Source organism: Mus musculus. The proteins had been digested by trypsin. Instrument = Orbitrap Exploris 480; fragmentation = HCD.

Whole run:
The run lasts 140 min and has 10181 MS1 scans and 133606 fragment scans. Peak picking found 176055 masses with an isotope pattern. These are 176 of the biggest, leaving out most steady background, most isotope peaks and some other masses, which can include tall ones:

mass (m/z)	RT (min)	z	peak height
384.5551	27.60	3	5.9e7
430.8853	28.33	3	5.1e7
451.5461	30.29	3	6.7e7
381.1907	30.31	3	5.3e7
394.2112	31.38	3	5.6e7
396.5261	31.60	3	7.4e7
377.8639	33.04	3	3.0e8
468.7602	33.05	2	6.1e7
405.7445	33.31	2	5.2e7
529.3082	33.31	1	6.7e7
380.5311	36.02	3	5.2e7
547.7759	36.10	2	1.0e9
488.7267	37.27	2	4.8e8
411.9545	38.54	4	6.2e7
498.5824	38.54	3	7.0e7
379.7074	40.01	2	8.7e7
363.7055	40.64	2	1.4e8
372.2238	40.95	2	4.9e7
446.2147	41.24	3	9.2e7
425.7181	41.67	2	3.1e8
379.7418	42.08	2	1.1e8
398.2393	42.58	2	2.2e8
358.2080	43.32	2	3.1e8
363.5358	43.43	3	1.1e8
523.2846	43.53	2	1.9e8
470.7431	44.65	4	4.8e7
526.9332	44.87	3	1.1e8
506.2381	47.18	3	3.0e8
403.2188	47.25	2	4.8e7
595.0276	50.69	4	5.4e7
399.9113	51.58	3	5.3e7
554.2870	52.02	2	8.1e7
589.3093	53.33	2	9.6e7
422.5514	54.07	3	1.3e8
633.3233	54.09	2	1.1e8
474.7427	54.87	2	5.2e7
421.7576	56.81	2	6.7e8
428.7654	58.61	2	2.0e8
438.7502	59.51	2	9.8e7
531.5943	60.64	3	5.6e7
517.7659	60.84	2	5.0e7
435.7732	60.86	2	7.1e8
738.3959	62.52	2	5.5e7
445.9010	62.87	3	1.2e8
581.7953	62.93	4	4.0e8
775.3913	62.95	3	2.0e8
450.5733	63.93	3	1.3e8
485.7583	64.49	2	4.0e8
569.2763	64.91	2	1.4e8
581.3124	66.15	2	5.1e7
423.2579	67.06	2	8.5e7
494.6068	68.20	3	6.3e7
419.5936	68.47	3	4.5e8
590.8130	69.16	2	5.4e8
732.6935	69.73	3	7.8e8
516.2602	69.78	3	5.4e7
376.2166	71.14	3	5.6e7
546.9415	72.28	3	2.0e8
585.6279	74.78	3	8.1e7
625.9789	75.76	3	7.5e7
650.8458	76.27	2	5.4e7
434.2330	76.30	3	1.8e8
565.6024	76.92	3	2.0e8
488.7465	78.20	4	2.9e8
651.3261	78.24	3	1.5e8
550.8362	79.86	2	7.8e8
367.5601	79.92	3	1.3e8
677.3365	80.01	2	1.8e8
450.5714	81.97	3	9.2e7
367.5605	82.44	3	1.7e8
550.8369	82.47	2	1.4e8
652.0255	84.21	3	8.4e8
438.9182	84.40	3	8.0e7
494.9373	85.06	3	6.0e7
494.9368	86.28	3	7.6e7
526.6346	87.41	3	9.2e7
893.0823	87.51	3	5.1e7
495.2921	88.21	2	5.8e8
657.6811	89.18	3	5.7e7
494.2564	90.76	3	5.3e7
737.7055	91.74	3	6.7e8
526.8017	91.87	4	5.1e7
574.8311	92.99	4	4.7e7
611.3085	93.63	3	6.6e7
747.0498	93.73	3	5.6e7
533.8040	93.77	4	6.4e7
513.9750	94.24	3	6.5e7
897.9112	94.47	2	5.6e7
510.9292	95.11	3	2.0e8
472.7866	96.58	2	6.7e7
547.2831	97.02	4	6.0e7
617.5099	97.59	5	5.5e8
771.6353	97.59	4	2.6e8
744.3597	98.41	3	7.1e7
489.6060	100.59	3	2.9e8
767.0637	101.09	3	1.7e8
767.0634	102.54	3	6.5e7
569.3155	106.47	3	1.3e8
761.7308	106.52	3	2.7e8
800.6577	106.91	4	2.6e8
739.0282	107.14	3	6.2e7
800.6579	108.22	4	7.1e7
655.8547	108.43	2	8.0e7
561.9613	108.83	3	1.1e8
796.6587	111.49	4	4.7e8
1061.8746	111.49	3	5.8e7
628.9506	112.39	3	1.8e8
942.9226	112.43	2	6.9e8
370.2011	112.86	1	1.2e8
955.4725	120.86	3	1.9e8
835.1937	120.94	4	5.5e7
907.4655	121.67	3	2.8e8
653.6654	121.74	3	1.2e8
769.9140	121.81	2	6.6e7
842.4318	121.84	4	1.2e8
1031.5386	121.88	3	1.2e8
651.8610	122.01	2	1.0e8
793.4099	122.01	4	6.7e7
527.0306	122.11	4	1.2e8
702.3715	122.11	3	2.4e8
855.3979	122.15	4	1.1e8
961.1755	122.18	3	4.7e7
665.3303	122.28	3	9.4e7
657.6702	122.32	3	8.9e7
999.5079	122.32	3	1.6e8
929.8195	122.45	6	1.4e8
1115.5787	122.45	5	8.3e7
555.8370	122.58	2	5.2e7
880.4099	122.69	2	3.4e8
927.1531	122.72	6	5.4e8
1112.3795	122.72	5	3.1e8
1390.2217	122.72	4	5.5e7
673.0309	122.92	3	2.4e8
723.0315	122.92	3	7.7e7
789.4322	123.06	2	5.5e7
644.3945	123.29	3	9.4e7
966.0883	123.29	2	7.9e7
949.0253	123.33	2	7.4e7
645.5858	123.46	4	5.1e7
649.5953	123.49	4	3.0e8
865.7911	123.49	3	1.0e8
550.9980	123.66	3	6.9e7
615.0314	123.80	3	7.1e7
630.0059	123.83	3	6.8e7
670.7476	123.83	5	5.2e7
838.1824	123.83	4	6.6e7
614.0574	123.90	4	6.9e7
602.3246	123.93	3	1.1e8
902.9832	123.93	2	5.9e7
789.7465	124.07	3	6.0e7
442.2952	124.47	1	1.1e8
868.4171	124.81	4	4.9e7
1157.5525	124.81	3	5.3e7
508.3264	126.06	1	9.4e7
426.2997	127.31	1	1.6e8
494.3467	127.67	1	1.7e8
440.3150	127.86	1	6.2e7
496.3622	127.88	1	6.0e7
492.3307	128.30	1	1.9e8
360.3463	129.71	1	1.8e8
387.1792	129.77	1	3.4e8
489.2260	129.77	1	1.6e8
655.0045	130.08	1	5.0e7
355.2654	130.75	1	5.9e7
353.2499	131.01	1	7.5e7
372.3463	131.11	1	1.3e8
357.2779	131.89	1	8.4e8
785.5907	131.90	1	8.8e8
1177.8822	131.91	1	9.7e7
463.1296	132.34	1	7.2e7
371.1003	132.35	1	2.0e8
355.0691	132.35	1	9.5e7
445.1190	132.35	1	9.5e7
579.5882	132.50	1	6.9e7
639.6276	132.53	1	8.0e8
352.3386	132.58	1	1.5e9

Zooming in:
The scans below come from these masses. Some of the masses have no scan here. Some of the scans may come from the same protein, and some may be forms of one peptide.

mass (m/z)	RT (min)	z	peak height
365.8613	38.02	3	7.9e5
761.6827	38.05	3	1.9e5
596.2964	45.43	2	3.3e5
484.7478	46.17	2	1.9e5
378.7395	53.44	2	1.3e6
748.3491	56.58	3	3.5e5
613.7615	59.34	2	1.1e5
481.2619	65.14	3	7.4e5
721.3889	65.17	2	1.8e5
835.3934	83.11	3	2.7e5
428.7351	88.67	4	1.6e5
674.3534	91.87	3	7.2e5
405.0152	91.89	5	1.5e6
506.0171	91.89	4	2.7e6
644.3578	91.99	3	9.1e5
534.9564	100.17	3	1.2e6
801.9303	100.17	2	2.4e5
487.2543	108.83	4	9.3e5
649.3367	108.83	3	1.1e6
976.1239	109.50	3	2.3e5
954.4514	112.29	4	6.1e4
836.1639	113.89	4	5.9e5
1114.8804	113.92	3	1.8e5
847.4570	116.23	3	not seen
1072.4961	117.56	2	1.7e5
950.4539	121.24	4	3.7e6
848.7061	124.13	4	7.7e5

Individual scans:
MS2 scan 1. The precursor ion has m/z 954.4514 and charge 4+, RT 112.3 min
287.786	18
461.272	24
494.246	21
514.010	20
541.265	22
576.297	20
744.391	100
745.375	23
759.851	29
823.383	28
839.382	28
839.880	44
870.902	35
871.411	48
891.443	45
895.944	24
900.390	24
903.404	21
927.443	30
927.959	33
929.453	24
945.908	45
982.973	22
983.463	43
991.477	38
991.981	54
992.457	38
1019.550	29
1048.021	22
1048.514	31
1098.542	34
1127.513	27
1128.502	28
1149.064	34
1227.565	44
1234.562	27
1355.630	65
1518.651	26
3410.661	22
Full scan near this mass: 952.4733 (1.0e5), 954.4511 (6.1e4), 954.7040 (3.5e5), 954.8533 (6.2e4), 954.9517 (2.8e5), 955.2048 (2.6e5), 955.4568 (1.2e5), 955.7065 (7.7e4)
Proposed peptide: DLNLERDNQEQYTTIQIANMM(ox)EEKFPADSGLGK
How sure: tentative
Alternative assignments: DLNLERDNQEQYTTIQIANM(ox)MEEKFPADSGLGK (tentative)
Same sequence; the site is what is uncertain.
Source protein: Interferon-activable protein 204 (Ifi204, P0DOV2) (or a close relative)
Peak assignments (top candidate): y_8 744.391 | b_11 1355.630 | y_18++ 13C 991.981 | y_16++ 13C 871.411 | b_10 1227.565 | y_18++ 991.477 | y_16++ 870.902 | y_20++ 1098.542 | y_21++ 1149.064 | y_19++ 13C 1048.514 | y_17++ 927.443 | y_10 1019.550 | b_12++ 759.851 | b_7-NH3 839.382 | y_5 461.272 | y_18-NH3++ 982.973 | y_19++ 1048.021 | PADSGL internal 541.265 | y_6 576.297

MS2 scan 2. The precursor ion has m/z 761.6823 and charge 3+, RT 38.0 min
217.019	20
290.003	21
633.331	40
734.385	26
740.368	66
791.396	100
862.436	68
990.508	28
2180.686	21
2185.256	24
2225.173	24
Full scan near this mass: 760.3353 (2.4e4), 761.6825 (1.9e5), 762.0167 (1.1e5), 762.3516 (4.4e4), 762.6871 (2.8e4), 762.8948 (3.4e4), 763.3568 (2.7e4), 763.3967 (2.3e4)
Proposed peptide: GETSATQEETSTAQAGTSTAQAR
How sure: fairly confident
Source protein: Interferon-activable protein 204 (Ifi204, P0DOV2)
Peak assignments: y_8 791.396 | y_9 862.436 | y_15++ 740.368 | y_6 633.331 | y_10 990.508 | y_7 734.385

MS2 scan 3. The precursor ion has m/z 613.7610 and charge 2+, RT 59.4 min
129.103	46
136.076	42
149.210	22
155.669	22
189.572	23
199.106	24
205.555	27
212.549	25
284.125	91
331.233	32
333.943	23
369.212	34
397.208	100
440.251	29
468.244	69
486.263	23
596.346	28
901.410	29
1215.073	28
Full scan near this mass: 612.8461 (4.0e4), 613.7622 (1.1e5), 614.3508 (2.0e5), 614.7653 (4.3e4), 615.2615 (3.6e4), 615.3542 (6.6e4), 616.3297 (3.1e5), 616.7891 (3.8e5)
Proposed peptide: no reliable match

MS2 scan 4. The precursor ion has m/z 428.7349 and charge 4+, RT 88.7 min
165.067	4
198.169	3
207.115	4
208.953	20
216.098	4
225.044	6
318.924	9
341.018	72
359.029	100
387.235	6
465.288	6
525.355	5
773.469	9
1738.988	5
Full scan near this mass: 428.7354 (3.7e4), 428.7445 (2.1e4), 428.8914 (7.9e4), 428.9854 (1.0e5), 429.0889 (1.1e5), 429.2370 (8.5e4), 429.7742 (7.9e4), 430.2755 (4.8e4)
Proposed peptide: GTSGAVFYGVFTLHKK
How sure: tentative
Source protein: Interferon-activable protein 204 (Ifi204, P0DOV2) (or a close relative), if the peptide is right
Peak assignments: y_6 773.469 | y_8++ 465.288 | y_6++ 387.235 | y_4 525.355

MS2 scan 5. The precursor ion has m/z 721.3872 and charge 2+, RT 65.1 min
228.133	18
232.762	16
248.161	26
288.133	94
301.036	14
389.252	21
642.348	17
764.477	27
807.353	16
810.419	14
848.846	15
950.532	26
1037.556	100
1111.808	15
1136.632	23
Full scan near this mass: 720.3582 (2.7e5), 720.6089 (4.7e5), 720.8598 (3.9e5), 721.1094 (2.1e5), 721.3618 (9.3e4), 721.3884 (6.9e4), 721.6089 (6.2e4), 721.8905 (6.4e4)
Proposed peptide: GTFVSGEYLVNKK
How sure: confident
Source protein: Interferon-activable protein 204 (Ifi204, P0DOV2)
Peak assignments: y_9 1037.556 | b_3-H2O 288.133 | y_6 764.477 | y_8 950.532 | y_10 1136.632 | y_3 389.252 | y_11++ 642.348

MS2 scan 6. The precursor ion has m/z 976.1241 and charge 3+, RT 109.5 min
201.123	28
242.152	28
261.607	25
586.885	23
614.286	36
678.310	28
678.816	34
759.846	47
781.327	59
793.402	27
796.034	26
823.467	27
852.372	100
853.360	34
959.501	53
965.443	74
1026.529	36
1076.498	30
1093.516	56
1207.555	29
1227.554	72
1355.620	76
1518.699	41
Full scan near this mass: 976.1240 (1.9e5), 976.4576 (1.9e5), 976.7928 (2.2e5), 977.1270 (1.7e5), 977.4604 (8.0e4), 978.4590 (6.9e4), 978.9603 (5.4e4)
Proposed peptide: DLNLERDNQEQYTTIQIANMMEEK
How sure: fairly confident
Source protein: Interferon-activable protein 204 (Ifi204, P0DOV2) (or a close relative)
Peak assignments: y_7 852.372 | b_11 1355.620 | y_8 965.443 | b_10 1227.554 | y_6 781.327 | y_9 1093.516 | b_12++ 759.846 | b_12 1518.699 | b_10++ 614.286 | b_11++ 13C 678.816 | b_11++ 678.310 | a_2 201.123 | IQ internal 242.152

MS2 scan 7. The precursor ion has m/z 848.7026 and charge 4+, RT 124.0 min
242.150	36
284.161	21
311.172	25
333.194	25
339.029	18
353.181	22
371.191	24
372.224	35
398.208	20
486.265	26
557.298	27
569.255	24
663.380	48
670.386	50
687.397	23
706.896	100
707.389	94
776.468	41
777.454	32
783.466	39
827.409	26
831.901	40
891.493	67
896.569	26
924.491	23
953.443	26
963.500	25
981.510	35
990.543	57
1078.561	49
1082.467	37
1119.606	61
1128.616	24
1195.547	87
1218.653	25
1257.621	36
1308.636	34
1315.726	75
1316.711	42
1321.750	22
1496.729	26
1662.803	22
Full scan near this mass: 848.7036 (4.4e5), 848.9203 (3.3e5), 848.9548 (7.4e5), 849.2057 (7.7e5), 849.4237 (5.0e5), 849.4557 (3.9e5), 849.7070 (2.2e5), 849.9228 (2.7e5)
Proposed peptide: QSISPPIPHLHALLTSGDDPPVEVDIFDLLR
How sure: fairly confident
Source protein: TBC1 domain family member 9B (Tbc1d9b, Q5SVR0)
Peak assignments: y_12++ 706.896 | y_11 1315.726 | y_7 891.493 | y_9 1119.606 | y_8 990.543 | b_21-H2O++ 1078.561 | y_5 663.380 | y_6 776.468 | b_19-H2O++ 981.510 | y_10 1218.653 | b_3-H2O 311.172 | b_13-H2O++ 687.397 | b_18-NH3++ 924.491 | b_4-H2O 398.208

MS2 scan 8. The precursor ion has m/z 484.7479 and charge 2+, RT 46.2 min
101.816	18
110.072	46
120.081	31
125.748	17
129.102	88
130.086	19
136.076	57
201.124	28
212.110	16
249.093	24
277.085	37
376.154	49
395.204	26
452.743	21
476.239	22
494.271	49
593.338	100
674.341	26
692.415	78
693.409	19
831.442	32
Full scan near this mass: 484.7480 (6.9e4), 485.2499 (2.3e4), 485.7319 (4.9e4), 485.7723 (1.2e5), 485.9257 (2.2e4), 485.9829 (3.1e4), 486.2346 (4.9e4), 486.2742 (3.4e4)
Proposed peptide: M(ox)EVVVYGR
How sure: confident
Source protein: Interferon-activable protein 204 (Ifi204, P0DOV2)
Peak assignments: y_5 593.338 | y_6 692.415 | Y immonium 136.076 | y_4 494.271 | b_3 376.154 | b_2 277.085 | y_3 395.204 | a_2 249.093 | p-NH3++ 476.239

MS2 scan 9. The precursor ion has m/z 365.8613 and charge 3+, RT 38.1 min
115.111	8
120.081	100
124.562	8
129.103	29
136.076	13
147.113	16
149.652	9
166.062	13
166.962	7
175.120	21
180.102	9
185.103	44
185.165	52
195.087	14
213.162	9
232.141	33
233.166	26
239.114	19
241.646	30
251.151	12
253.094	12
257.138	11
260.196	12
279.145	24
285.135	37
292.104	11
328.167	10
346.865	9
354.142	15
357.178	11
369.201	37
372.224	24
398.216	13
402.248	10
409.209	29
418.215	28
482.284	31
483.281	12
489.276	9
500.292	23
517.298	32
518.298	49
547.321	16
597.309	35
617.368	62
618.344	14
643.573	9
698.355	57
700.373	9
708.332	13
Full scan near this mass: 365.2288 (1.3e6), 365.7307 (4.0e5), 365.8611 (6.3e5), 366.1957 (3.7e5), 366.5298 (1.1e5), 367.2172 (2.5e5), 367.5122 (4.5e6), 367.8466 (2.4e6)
Proposed peptide: LFHTDIHGR
How sure: confident
Source protein: NFAT activation molecule 1 (Nfam1, Q8R4V1)
Peak assignments: F immonium 120.081 | y_6 698.355 | y_3++ 185.103 | y_3 369.201 | FH internal 285.135 | y_5 597.309 | y_2 232.141 | y_4 482.284 | y_4++ 241.646 | y_7-H2O++ 409.209 | y_7++ 418.215 | a_2 233.166 | y_7+++ 279.145 | y_1 175.120 | HT internal 239.114 | HTD internal 354.142 | HG internal 195.087 | b_3 398.216 | IH internal 251.151 | FH-CO internal 257.138 | y_8+++ 328.167

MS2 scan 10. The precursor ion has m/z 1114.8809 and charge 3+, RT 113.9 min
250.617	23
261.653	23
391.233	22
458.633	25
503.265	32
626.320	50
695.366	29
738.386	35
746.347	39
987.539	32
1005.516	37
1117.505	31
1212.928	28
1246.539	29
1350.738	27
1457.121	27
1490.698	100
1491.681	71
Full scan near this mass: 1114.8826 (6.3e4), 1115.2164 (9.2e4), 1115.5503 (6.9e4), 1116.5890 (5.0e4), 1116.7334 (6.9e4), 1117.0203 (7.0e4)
Proposed peptide: GAVLHSEPLTVM(ox)VLTATDPFEYESPEHEVK isolated at M+1
How sure: tentative
Source protein: Interferon-activable protein 204 (Ifi204, P0DOV2) (or a close relative), if the peptide is right
Peak assignments: y_12 1490.698 | b_12++ 626.320 | b_10 1005.516 | y_6 738.386 | b_10++ 503.265 | b_10-H2O 987.539 | y_9 1117.505 | y_10 1246.539

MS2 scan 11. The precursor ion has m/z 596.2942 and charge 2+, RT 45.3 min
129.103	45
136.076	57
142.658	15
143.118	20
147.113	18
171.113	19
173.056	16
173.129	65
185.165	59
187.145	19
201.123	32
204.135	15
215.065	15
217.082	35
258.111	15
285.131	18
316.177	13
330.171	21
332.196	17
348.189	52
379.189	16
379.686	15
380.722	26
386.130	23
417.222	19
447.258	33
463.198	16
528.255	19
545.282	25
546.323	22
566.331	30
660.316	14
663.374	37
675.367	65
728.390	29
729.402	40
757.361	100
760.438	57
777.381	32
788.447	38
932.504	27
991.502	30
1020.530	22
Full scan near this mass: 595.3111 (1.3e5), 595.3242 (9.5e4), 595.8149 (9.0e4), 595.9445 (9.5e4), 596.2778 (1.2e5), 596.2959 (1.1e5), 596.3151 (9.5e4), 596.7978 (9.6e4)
Proposed peptide: DGSGSIEVVGSGK
How sure: confident
Source protein: Interferon-activable protein 204 (Ifi204, P0DOV2)
Peak assignments: y_7 675.367 | y_4 348.189 | y_1-H2O 129.103 | y_8 788.447 | y_5 447.258 | y_10 932.504 | b_5-H2O 386.130 | y_6 546.323 | y_1 147.113 | b_2 173.056 | y_2 204.135

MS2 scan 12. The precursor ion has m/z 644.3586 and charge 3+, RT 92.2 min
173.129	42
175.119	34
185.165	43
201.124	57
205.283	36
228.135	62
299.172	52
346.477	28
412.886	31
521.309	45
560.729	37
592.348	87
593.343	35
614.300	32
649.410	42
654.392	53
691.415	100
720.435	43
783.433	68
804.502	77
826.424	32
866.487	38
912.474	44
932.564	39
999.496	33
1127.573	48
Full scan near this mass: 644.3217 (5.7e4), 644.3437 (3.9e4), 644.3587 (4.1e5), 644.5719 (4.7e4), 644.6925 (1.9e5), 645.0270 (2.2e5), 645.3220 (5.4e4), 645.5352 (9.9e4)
Proposed peptide: KVQGGALEESQLVAGVAFK
How sure: fairly confident
Source protein: T-complex protein 1 subunit eta (Cct7, P80313)
Peak assignments: y_7 691.415 | y_6 592.348 | y_8 804.502 | b_8 783.433 | VQ internal 228.135 | b_7 654.392 | GGAL internal 299.172 | b_11 1127.573 | y_5 521.309 | b_9 912.474 | y_9 932.564 | b_10 999.496

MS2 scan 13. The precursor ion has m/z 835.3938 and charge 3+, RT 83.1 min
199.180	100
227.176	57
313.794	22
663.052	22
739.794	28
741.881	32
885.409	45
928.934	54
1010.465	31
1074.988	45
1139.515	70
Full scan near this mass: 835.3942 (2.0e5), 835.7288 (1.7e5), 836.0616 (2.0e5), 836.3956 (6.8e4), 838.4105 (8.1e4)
Proposed peptide: LLEEYSGDDTRNVEETTEYLK
How sure: fairly confident
Source protein: Utrophin (Utrn, E9Q6R7)
Peak assignments: a_2 199.180 | y_19++ 1139.515 | b_2 227.176 | y_16++ 928.934 | y_15++ 885.409 | y_18++ 1074.988 | y_12++ 741.881 | y_17++ 1010.465

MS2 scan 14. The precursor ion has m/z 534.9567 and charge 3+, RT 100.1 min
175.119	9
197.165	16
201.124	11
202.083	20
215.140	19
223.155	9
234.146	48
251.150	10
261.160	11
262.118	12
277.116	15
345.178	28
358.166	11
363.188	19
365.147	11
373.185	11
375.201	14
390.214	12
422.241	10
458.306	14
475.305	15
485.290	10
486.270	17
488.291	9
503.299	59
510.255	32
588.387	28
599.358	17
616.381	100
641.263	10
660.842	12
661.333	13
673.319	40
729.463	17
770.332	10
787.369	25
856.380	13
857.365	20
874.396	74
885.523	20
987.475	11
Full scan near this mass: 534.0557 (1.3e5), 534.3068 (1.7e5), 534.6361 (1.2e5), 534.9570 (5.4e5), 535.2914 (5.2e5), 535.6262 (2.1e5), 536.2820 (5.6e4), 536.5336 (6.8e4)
Proposed peptide: KNFIIISNYFESK
How sure: confident
Source protein: Interferon-activable protein 204 (Ifi204, P0DOV2) (or a close relative)
Peak assignments: b_5 616.381 | y_7 874.396 | b_4 503.299 | y_2 234.146 | y_5 673.319 | y_4 510.255 | y_3-H2O 345.178 | a_5 588.387 | y_6 787.369 | y_7-NH3 857.365 | SN internal 202.083 | y_3 363.188 | b_6 729.463 | b_4-NH3 486.270 | b_5-NH3 599.358 | FE internal 277.116 | a_4 475.305 | NFI internal 375.201 | y_7-H2O 856.380 | b_3 390.214 | NF internal 262.118 | b_3-NH3 373.185 | FI internal 261.160 | y_8 987.475 | IS internal 201.124 | SNY internal 365.147 | b_4-H2O 485.290 | y_6-NH3 770.332

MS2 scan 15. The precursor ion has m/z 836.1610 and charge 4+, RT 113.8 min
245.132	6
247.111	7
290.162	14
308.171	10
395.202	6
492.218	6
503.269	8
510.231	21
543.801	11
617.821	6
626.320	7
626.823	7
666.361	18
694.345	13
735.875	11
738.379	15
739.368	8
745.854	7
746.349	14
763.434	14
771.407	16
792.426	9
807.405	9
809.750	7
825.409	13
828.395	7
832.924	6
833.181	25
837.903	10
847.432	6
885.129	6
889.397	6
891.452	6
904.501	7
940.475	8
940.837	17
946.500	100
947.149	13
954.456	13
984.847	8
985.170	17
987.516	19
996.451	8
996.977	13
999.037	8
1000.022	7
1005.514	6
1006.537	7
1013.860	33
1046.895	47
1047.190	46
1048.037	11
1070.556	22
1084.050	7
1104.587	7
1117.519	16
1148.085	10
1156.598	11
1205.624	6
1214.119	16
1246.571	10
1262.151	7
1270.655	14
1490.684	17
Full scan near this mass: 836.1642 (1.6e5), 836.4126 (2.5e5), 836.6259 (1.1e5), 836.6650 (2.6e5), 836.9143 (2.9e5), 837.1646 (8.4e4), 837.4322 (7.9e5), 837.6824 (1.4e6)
Proposed peptide: GAVLHSEPLTVM(ox)VLTATDPFEYESPEHEVK
How sure: fairly confident
Source protein: Interferon-activable protein 204 (Ifi204, P0DOV2) (or a close relative)
Peak assignments: b_10-H2O 987.516 | a_7 666.361 | y_12 1490.684 | y_9 1117.519 | y_6 738.379 | b_7 694.345 | y_8 954.456 | y_7 825.409 | b_11-H2O++ 543.801 | y_10 1246.571 | y_7-H2O 807.405 | y_17++ 996.451 | b_10++ 503.269 | y_12++ 745.854 | b_12++ 13C 626.823 | b_12++ 626.320 | b_9 904.501 | b_11 1104.587 | y_15++ 889.397

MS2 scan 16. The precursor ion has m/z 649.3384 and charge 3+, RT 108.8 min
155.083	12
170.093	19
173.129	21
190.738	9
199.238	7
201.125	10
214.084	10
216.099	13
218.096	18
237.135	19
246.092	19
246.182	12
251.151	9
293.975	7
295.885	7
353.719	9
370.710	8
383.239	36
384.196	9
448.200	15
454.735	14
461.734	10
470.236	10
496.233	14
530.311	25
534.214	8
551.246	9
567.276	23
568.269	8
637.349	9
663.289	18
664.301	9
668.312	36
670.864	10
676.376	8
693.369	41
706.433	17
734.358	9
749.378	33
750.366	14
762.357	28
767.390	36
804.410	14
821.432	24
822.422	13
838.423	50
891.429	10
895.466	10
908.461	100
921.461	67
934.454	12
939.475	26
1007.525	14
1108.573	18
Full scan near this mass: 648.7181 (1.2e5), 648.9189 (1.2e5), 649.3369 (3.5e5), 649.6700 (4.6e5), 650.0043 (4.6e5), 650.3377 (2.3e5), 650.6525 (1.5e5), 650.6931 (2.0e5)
Proposed peptide: NMLHATVATVSQYFHVK
How sure: confident
Source protein: Interferon-activable protein 204 (Ifi204, P0DOV2)
Peak assignments: y_7 908.461 | b_9-H2O 921.461 | b_8 838.423 | y_5 693.369 | b_6 668.312 | y_3 383.239 | b_7 767.390 | b_7-H2O 749.378 | b_9 939.475 | y_4 530.311 | y_6 821.432 | b_5 567.276 | TV-CO internal 173.129 | b_2 246.092 | HV internal 237.135 | a_2 218.096 | y_9 1108.573 | YFH internal 448.200 | y_6-NH3 804.410 | b_7-NH3 750.366 | y_8 1007.525 | b_4 496.233 | y_7++ 454.735 | SQ internal 216.099 | y_2 246.182 | y_7-NH3 891.429 | b_9++ 470.236 | TV internal 201.125 | b_9-NH3++ 461.734 | b_7++ 384.196 | LH internal 251.151

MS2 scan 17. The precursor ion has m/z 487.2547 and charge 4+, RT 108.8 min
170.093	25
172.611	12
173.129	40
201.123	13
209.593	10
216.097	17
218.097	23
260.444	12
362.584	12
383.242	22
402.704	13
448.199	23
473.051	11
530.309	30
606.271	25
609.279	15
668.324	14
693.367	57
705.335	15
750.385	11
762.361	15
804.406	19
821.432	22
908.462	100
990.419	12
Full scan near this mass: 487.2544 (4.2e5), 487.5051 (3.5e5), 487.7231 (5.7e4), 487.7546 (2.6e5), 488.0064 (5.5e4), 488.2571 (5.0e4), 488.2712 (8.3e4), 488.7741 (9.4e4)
Same neutral mass as scan 16, at another charge and at about the same time. Shared peaks include scan 16's b_6, y_3, y_4, y_5, y_6 and y_7.
Proposed peptide: NMLHATVATVSQYFHVK
How sure: fairly confident
Source protein: Interferon-activable protein 204 (Ifi204, P0DOV2)
Peak assignments: y_7 908.462 | y_5 693.367 | TV-CO internal 173.129 | y_4 530.309 | YFH internal 448.199 | a_2 218.097 | y_6 821.432 | y_3 383.242 | y_6-NH3 804.406 | SQ internal 216.097 | b_6 668.324 | TV internal 201.123 | y_6-NH3++ 402.704

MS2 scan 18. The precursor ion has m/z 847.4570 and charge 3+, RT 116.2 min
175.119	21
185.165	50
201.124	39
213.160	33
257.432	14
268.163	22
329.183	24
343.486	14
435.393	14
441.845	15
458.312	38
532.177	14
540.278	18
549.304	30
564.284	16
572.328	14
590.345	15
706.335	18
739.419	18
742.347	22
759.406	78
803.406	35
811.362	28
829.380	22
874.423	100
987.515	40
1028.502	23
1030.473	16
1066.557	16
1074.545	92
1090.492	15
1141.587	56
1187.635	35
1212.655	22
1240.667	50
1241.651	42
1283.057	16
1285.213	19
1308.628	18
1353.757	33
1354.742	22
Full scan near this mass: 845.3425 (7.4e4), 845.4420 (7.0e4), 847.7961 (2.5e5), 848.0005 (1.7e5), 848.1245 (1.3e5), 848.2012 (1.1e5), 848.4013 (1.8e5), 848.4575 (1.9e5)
Proposed peptide: VILGEDREATGVLLSIDGEDGIIR
How sure: fairly confident
Source protein: Transcription elongation factor SPT5 (Supt5h, O55201)
Peak assignments: y_8 874.423 | y_10 1074.545 | y_7 759.406 | b_11 1141.587 | a_2 185.165 | b_12 1240.667 | y_9 987.515 | LS internal 201.124 | y_4 458.312 | y_11 1187.635 | b_2 213.160 | b_13 1353.757 | ATGV internal 329.183 | y_23-NH3++ 1212.655 | y_1 175.119 | b_10-H2O 1066.557

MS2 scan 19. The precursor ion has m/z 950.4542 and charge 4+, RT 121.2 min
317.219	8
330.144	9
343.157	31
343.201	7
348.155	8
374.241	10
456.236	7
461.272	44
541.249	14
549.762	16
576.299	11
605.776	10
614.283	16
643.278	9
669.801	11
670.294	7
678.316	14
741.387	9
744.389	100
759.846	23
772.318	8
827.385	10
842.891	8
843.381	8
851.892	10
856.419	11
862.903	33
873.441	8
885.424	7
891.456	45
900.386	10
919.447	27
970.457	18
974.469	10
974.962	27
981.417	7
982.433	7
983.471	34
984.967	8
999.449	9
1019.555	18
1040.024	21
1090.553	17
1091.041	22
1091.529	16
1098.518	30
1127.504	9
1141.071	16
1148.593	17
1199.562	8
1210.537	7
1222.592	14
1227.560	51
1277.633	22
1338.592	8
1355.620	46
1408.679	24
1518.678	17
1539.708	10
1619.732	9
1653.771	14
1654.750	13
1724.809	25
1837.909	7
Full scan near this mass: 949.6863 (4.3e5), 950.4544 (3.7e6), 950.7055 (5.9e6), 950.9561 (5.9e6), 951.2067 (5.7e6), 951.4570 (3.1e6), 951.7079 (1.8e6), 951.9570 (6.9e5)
Compared with scan 6, the neutral mass is about 872.44 Da heavier. The peaks in common include scan 6's b_10, b_10++, b_11, b_11++, b_12 and b_12++. Moved by the same mass: that scan's y_6 to 1653.771 (y_15 here), y_7 to 1724.809 (y_16 here), y_8 to 1837.909 (y_17 here).
Proposed peptide: DLNLERDNQEQYTTIQIANMMEEKFPADSGLGK
How sure: confident
Source protein: Interferon-activable protein 204 (Ifi204, P0DOV2) (or a close relative)
Peak assignments: y_8 744.389 | b_10 1227.560 | b_11 1355.620 | y_9 891.456 | y_5 461.272 | y_18++ 983.471 | y_16++ 862.903 | b_3 343.157 | b_9 1098.518 | y_18-NH3++ 974.962 | y_17++ 919.447 | y_16 1724.809 | y_13 1408.679 | b_12++ 759.846 | y_12 1277.633 | y_19++ 1040.024 | b_8 970.457 | y_10 1019.555 | y_20++ 1090.553 | b_12 1518.678 | y_11 1148.593 | b_10++ 614.283 | b_9++ 549.762 | y_21++ 1141.071 | b_9-NH3++ 541.249 | y_15 1653.771 | y_22++ 1222.592 | b_11++ 678.316 | b_7 856.419 | b_11-NH3++ 669.801 | y_6 576.299 | y_4 374.241 | b_14-H2O++ 851.892 | b_10-NH3++ 605.776 | y_18-H2O++ 974.469 | y_14 1539.708 | y_15++ 827.385 | b_13 1619.732 | b_6 741.387 | a_10 1199.562 | b_11-NH3 1338.592 | y_3 317.219 | y_9-H2O 873.441 | y_17 1837.909 | TIQ internal 343.201 | b_10-NH3 1210.537

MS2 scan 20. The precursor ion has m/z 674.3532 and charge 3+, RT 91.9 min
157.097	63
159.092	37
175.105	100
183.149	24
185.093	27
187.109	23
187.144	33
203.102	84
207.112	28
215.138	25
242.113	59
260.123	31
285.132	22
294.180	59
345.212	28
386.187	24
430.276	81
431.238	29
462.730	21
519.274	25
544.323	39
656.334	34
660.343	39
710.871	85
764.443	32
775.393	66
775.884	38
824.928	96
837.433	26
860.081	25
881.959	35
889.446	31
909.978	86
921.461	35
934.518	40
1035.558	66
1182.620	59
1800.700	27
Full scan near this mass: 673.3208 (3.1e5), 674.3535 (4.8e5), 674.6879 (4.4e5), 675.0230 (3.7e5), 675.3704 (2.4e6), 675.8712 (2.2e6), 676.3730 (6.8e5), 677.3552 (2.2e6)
Proposed peptide: TTGIVETHFTFKDLHFK
How sure: confident
Source protein: Guanine nucleotide-binding protein G(i) subunit alpha-2 (Gnai2, P08752) (or a close relative)
Peak assignments: a_2 175.105 | y_13++ 824.928 | y_15++ 909.978 | y_11++ 710.871 | b_2 203.102 | y_8 1035.558 | y_12++ 775.393 | y_2 294.180 | y_9 1182.620 | b_3-H2O 242.113 | y_7 934.518 | y_4 544.323 | y_10++ 660.343 | b_3 260.123 | y_3 431.238 | b_2-H2O 185.093 | HF internal 285.132

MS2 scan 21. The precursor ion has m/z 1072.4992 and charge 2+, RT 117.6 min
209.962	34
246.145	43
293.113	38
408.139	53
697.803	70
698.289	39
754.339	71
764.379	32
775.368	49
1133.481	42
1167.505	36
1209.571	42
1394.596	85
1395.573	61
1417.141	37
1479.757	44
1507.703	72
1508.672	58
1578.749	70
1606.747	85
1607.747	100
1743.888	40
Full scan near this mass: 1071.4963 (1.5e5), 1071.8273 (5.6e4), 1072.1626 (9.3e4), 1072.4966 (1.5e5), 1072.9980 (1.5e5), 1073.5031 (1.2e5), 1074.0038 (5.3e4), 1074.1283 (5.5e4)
Proposed peptide: LNRFEDDNEFNLVYENL
How sure: fairly confident
Source protein: NFAT activation molecule 1 (Nfam1, Q8R4V1)
Peak assignments: b_13 13C 1607.747 | b_11 1394.596 | b_13 1606.747 | b_12 1507.703 | b_12++ 754.339 | b_11++ 697.803 | a_13 1578.749 | b_6 775.368 | y_2 246.145 | b_9 1133.481 | YE internal 293.113

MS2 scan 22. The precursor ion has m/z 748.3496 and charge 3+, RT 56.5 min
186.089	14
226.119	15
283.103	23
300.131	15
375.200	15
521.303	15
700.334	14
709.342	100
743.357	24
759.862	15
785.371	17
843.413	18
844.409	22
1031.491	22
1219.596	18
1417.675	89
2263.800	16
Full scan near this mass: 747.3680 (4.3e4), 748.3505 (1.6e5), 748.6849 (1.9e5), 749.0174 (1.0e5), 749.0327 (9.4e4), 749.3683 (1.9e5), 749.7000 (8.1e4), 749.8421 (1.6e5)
Proposed peptide: NGQEAGPATPTSTTSHMLASER
How sure: fairly confident
Source protein: Interferon-activable protein 204 (Ifi204, P0DOV2) (or a close relative)
Peak assignments: y_13++ 709.342 | y_13 1417.675 | b_3-NH3 283.103 | y_9 1031.491 | y_7 843.413 | AGP internal 226.119 | y_14++ 759.862 | b_3 300.131 | GQ internal 186.089 | y_13-H2O++ 700.334

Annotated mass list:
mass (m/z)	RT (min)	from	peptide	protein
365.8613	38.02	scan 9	LFHTDIHGR	Nfam1
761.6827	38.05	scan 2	GETSATQEETSTAQAGTSTAQAR	Ifi204
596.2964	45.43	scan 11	DGSGSIEVVGSGK	Ifi204
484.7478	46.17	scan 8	M(ox)EVVVYGR	Ifi204
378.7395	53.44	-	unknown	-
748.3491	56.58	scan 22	NGQEAGPATPTSTTSHMLASER	Ifi204 (or a close relative)
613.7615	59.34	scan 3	unknown	-
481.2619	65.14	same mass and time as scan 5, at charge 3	GTFVSGEYLVNKK	Ifi204
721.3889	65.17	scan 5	GTFVSGEYLVNKK	Ifi204
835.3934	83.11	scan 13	LLEEYSGDDTRNVEETTEYLK	Utrn
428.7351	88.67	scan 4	GTSGAVFYGVFTLHKK (uncertain)	Ifi204 (or a close relative), if the peptide is right
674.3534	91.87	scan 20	TTGIVETHFTFKDLHFK	Gnai2 (or a close relative)
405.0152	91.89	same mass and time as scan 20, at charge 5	TTGIVETHFTFKDLHFK	Gnai2 (or a close relative)
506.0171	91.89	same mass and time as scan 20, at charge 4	TTGIVETHFTFKDLHFK	Gnai2 (or a close relative)
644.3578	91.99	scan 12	KVQGGALEESQLVAGVAFK	Cct7
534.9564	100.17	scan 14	KNFIIISNYFESK	Ifi204 (or a close relative)
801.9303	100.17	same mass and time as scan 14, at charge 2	KNFIIISNYFESK	Ifi204 (or a close relative)
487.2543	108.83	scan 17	NMLHATVATVSQYFHVK	Ifi204
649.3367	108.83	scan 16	NMLHATVATVSQYFHVK	Ifi204
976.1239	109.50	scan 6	DLNLERDNQEQYTTIQIANMMEEK	Ifi204 (or a close relative)
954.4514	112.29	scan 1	DLNLERDNQEQYTTIQIANMM(ox)EEKFPADSGLGK (site uncertain)	Ifi204 (or a close relative)
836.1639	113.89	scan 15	GAVLHSEPLTVM(ox)VLTATDPFEYESPEHEVK	Ifi204 (or a close relative)
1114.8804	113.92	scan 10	GAVLHSEPLTVM(ox)VLTATDPFEYESPEHEVK isolated at M+1 (uncertain)	Ifi204 (or a close relative), if the peptide is right
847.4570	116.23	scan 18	VILGEDREATGVLLSIDGEDGIIR	Supt5h
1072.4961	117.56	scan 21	LNRFEDDNEFNLVYENL	Nfam1
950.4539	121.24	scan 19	DLNLERDNQEQYTTIQIANMMEEKFPADSGLGK	Ifi204 (or a close relative)
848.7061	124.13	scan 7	QSISPPIPHLHALLTSGDDPPVEVDIFDLLR	Tbc1d9b

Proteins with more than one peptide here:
- Scans 1, 2, 5, 6, 8, 11, 14, 15, 16, 17, 19 and 22: 10 peptides of Interferon-activable protein 204 (Ifi204, P0DOV2). These scans cover residues 32-64, 98-142, 221-267, 280-292, 362-374, 539-551 and 569-576 of its 619 residues. 5 of the peptides could also come from a close relative. Scans 4 and 10 may belong here too.
- Scans 9 and 21: 2 peptides of NFAT activation molecule 1 (Nfam1, Q8R4V1). These scans cover residues 80-88 and 248-264 of its 264 residues.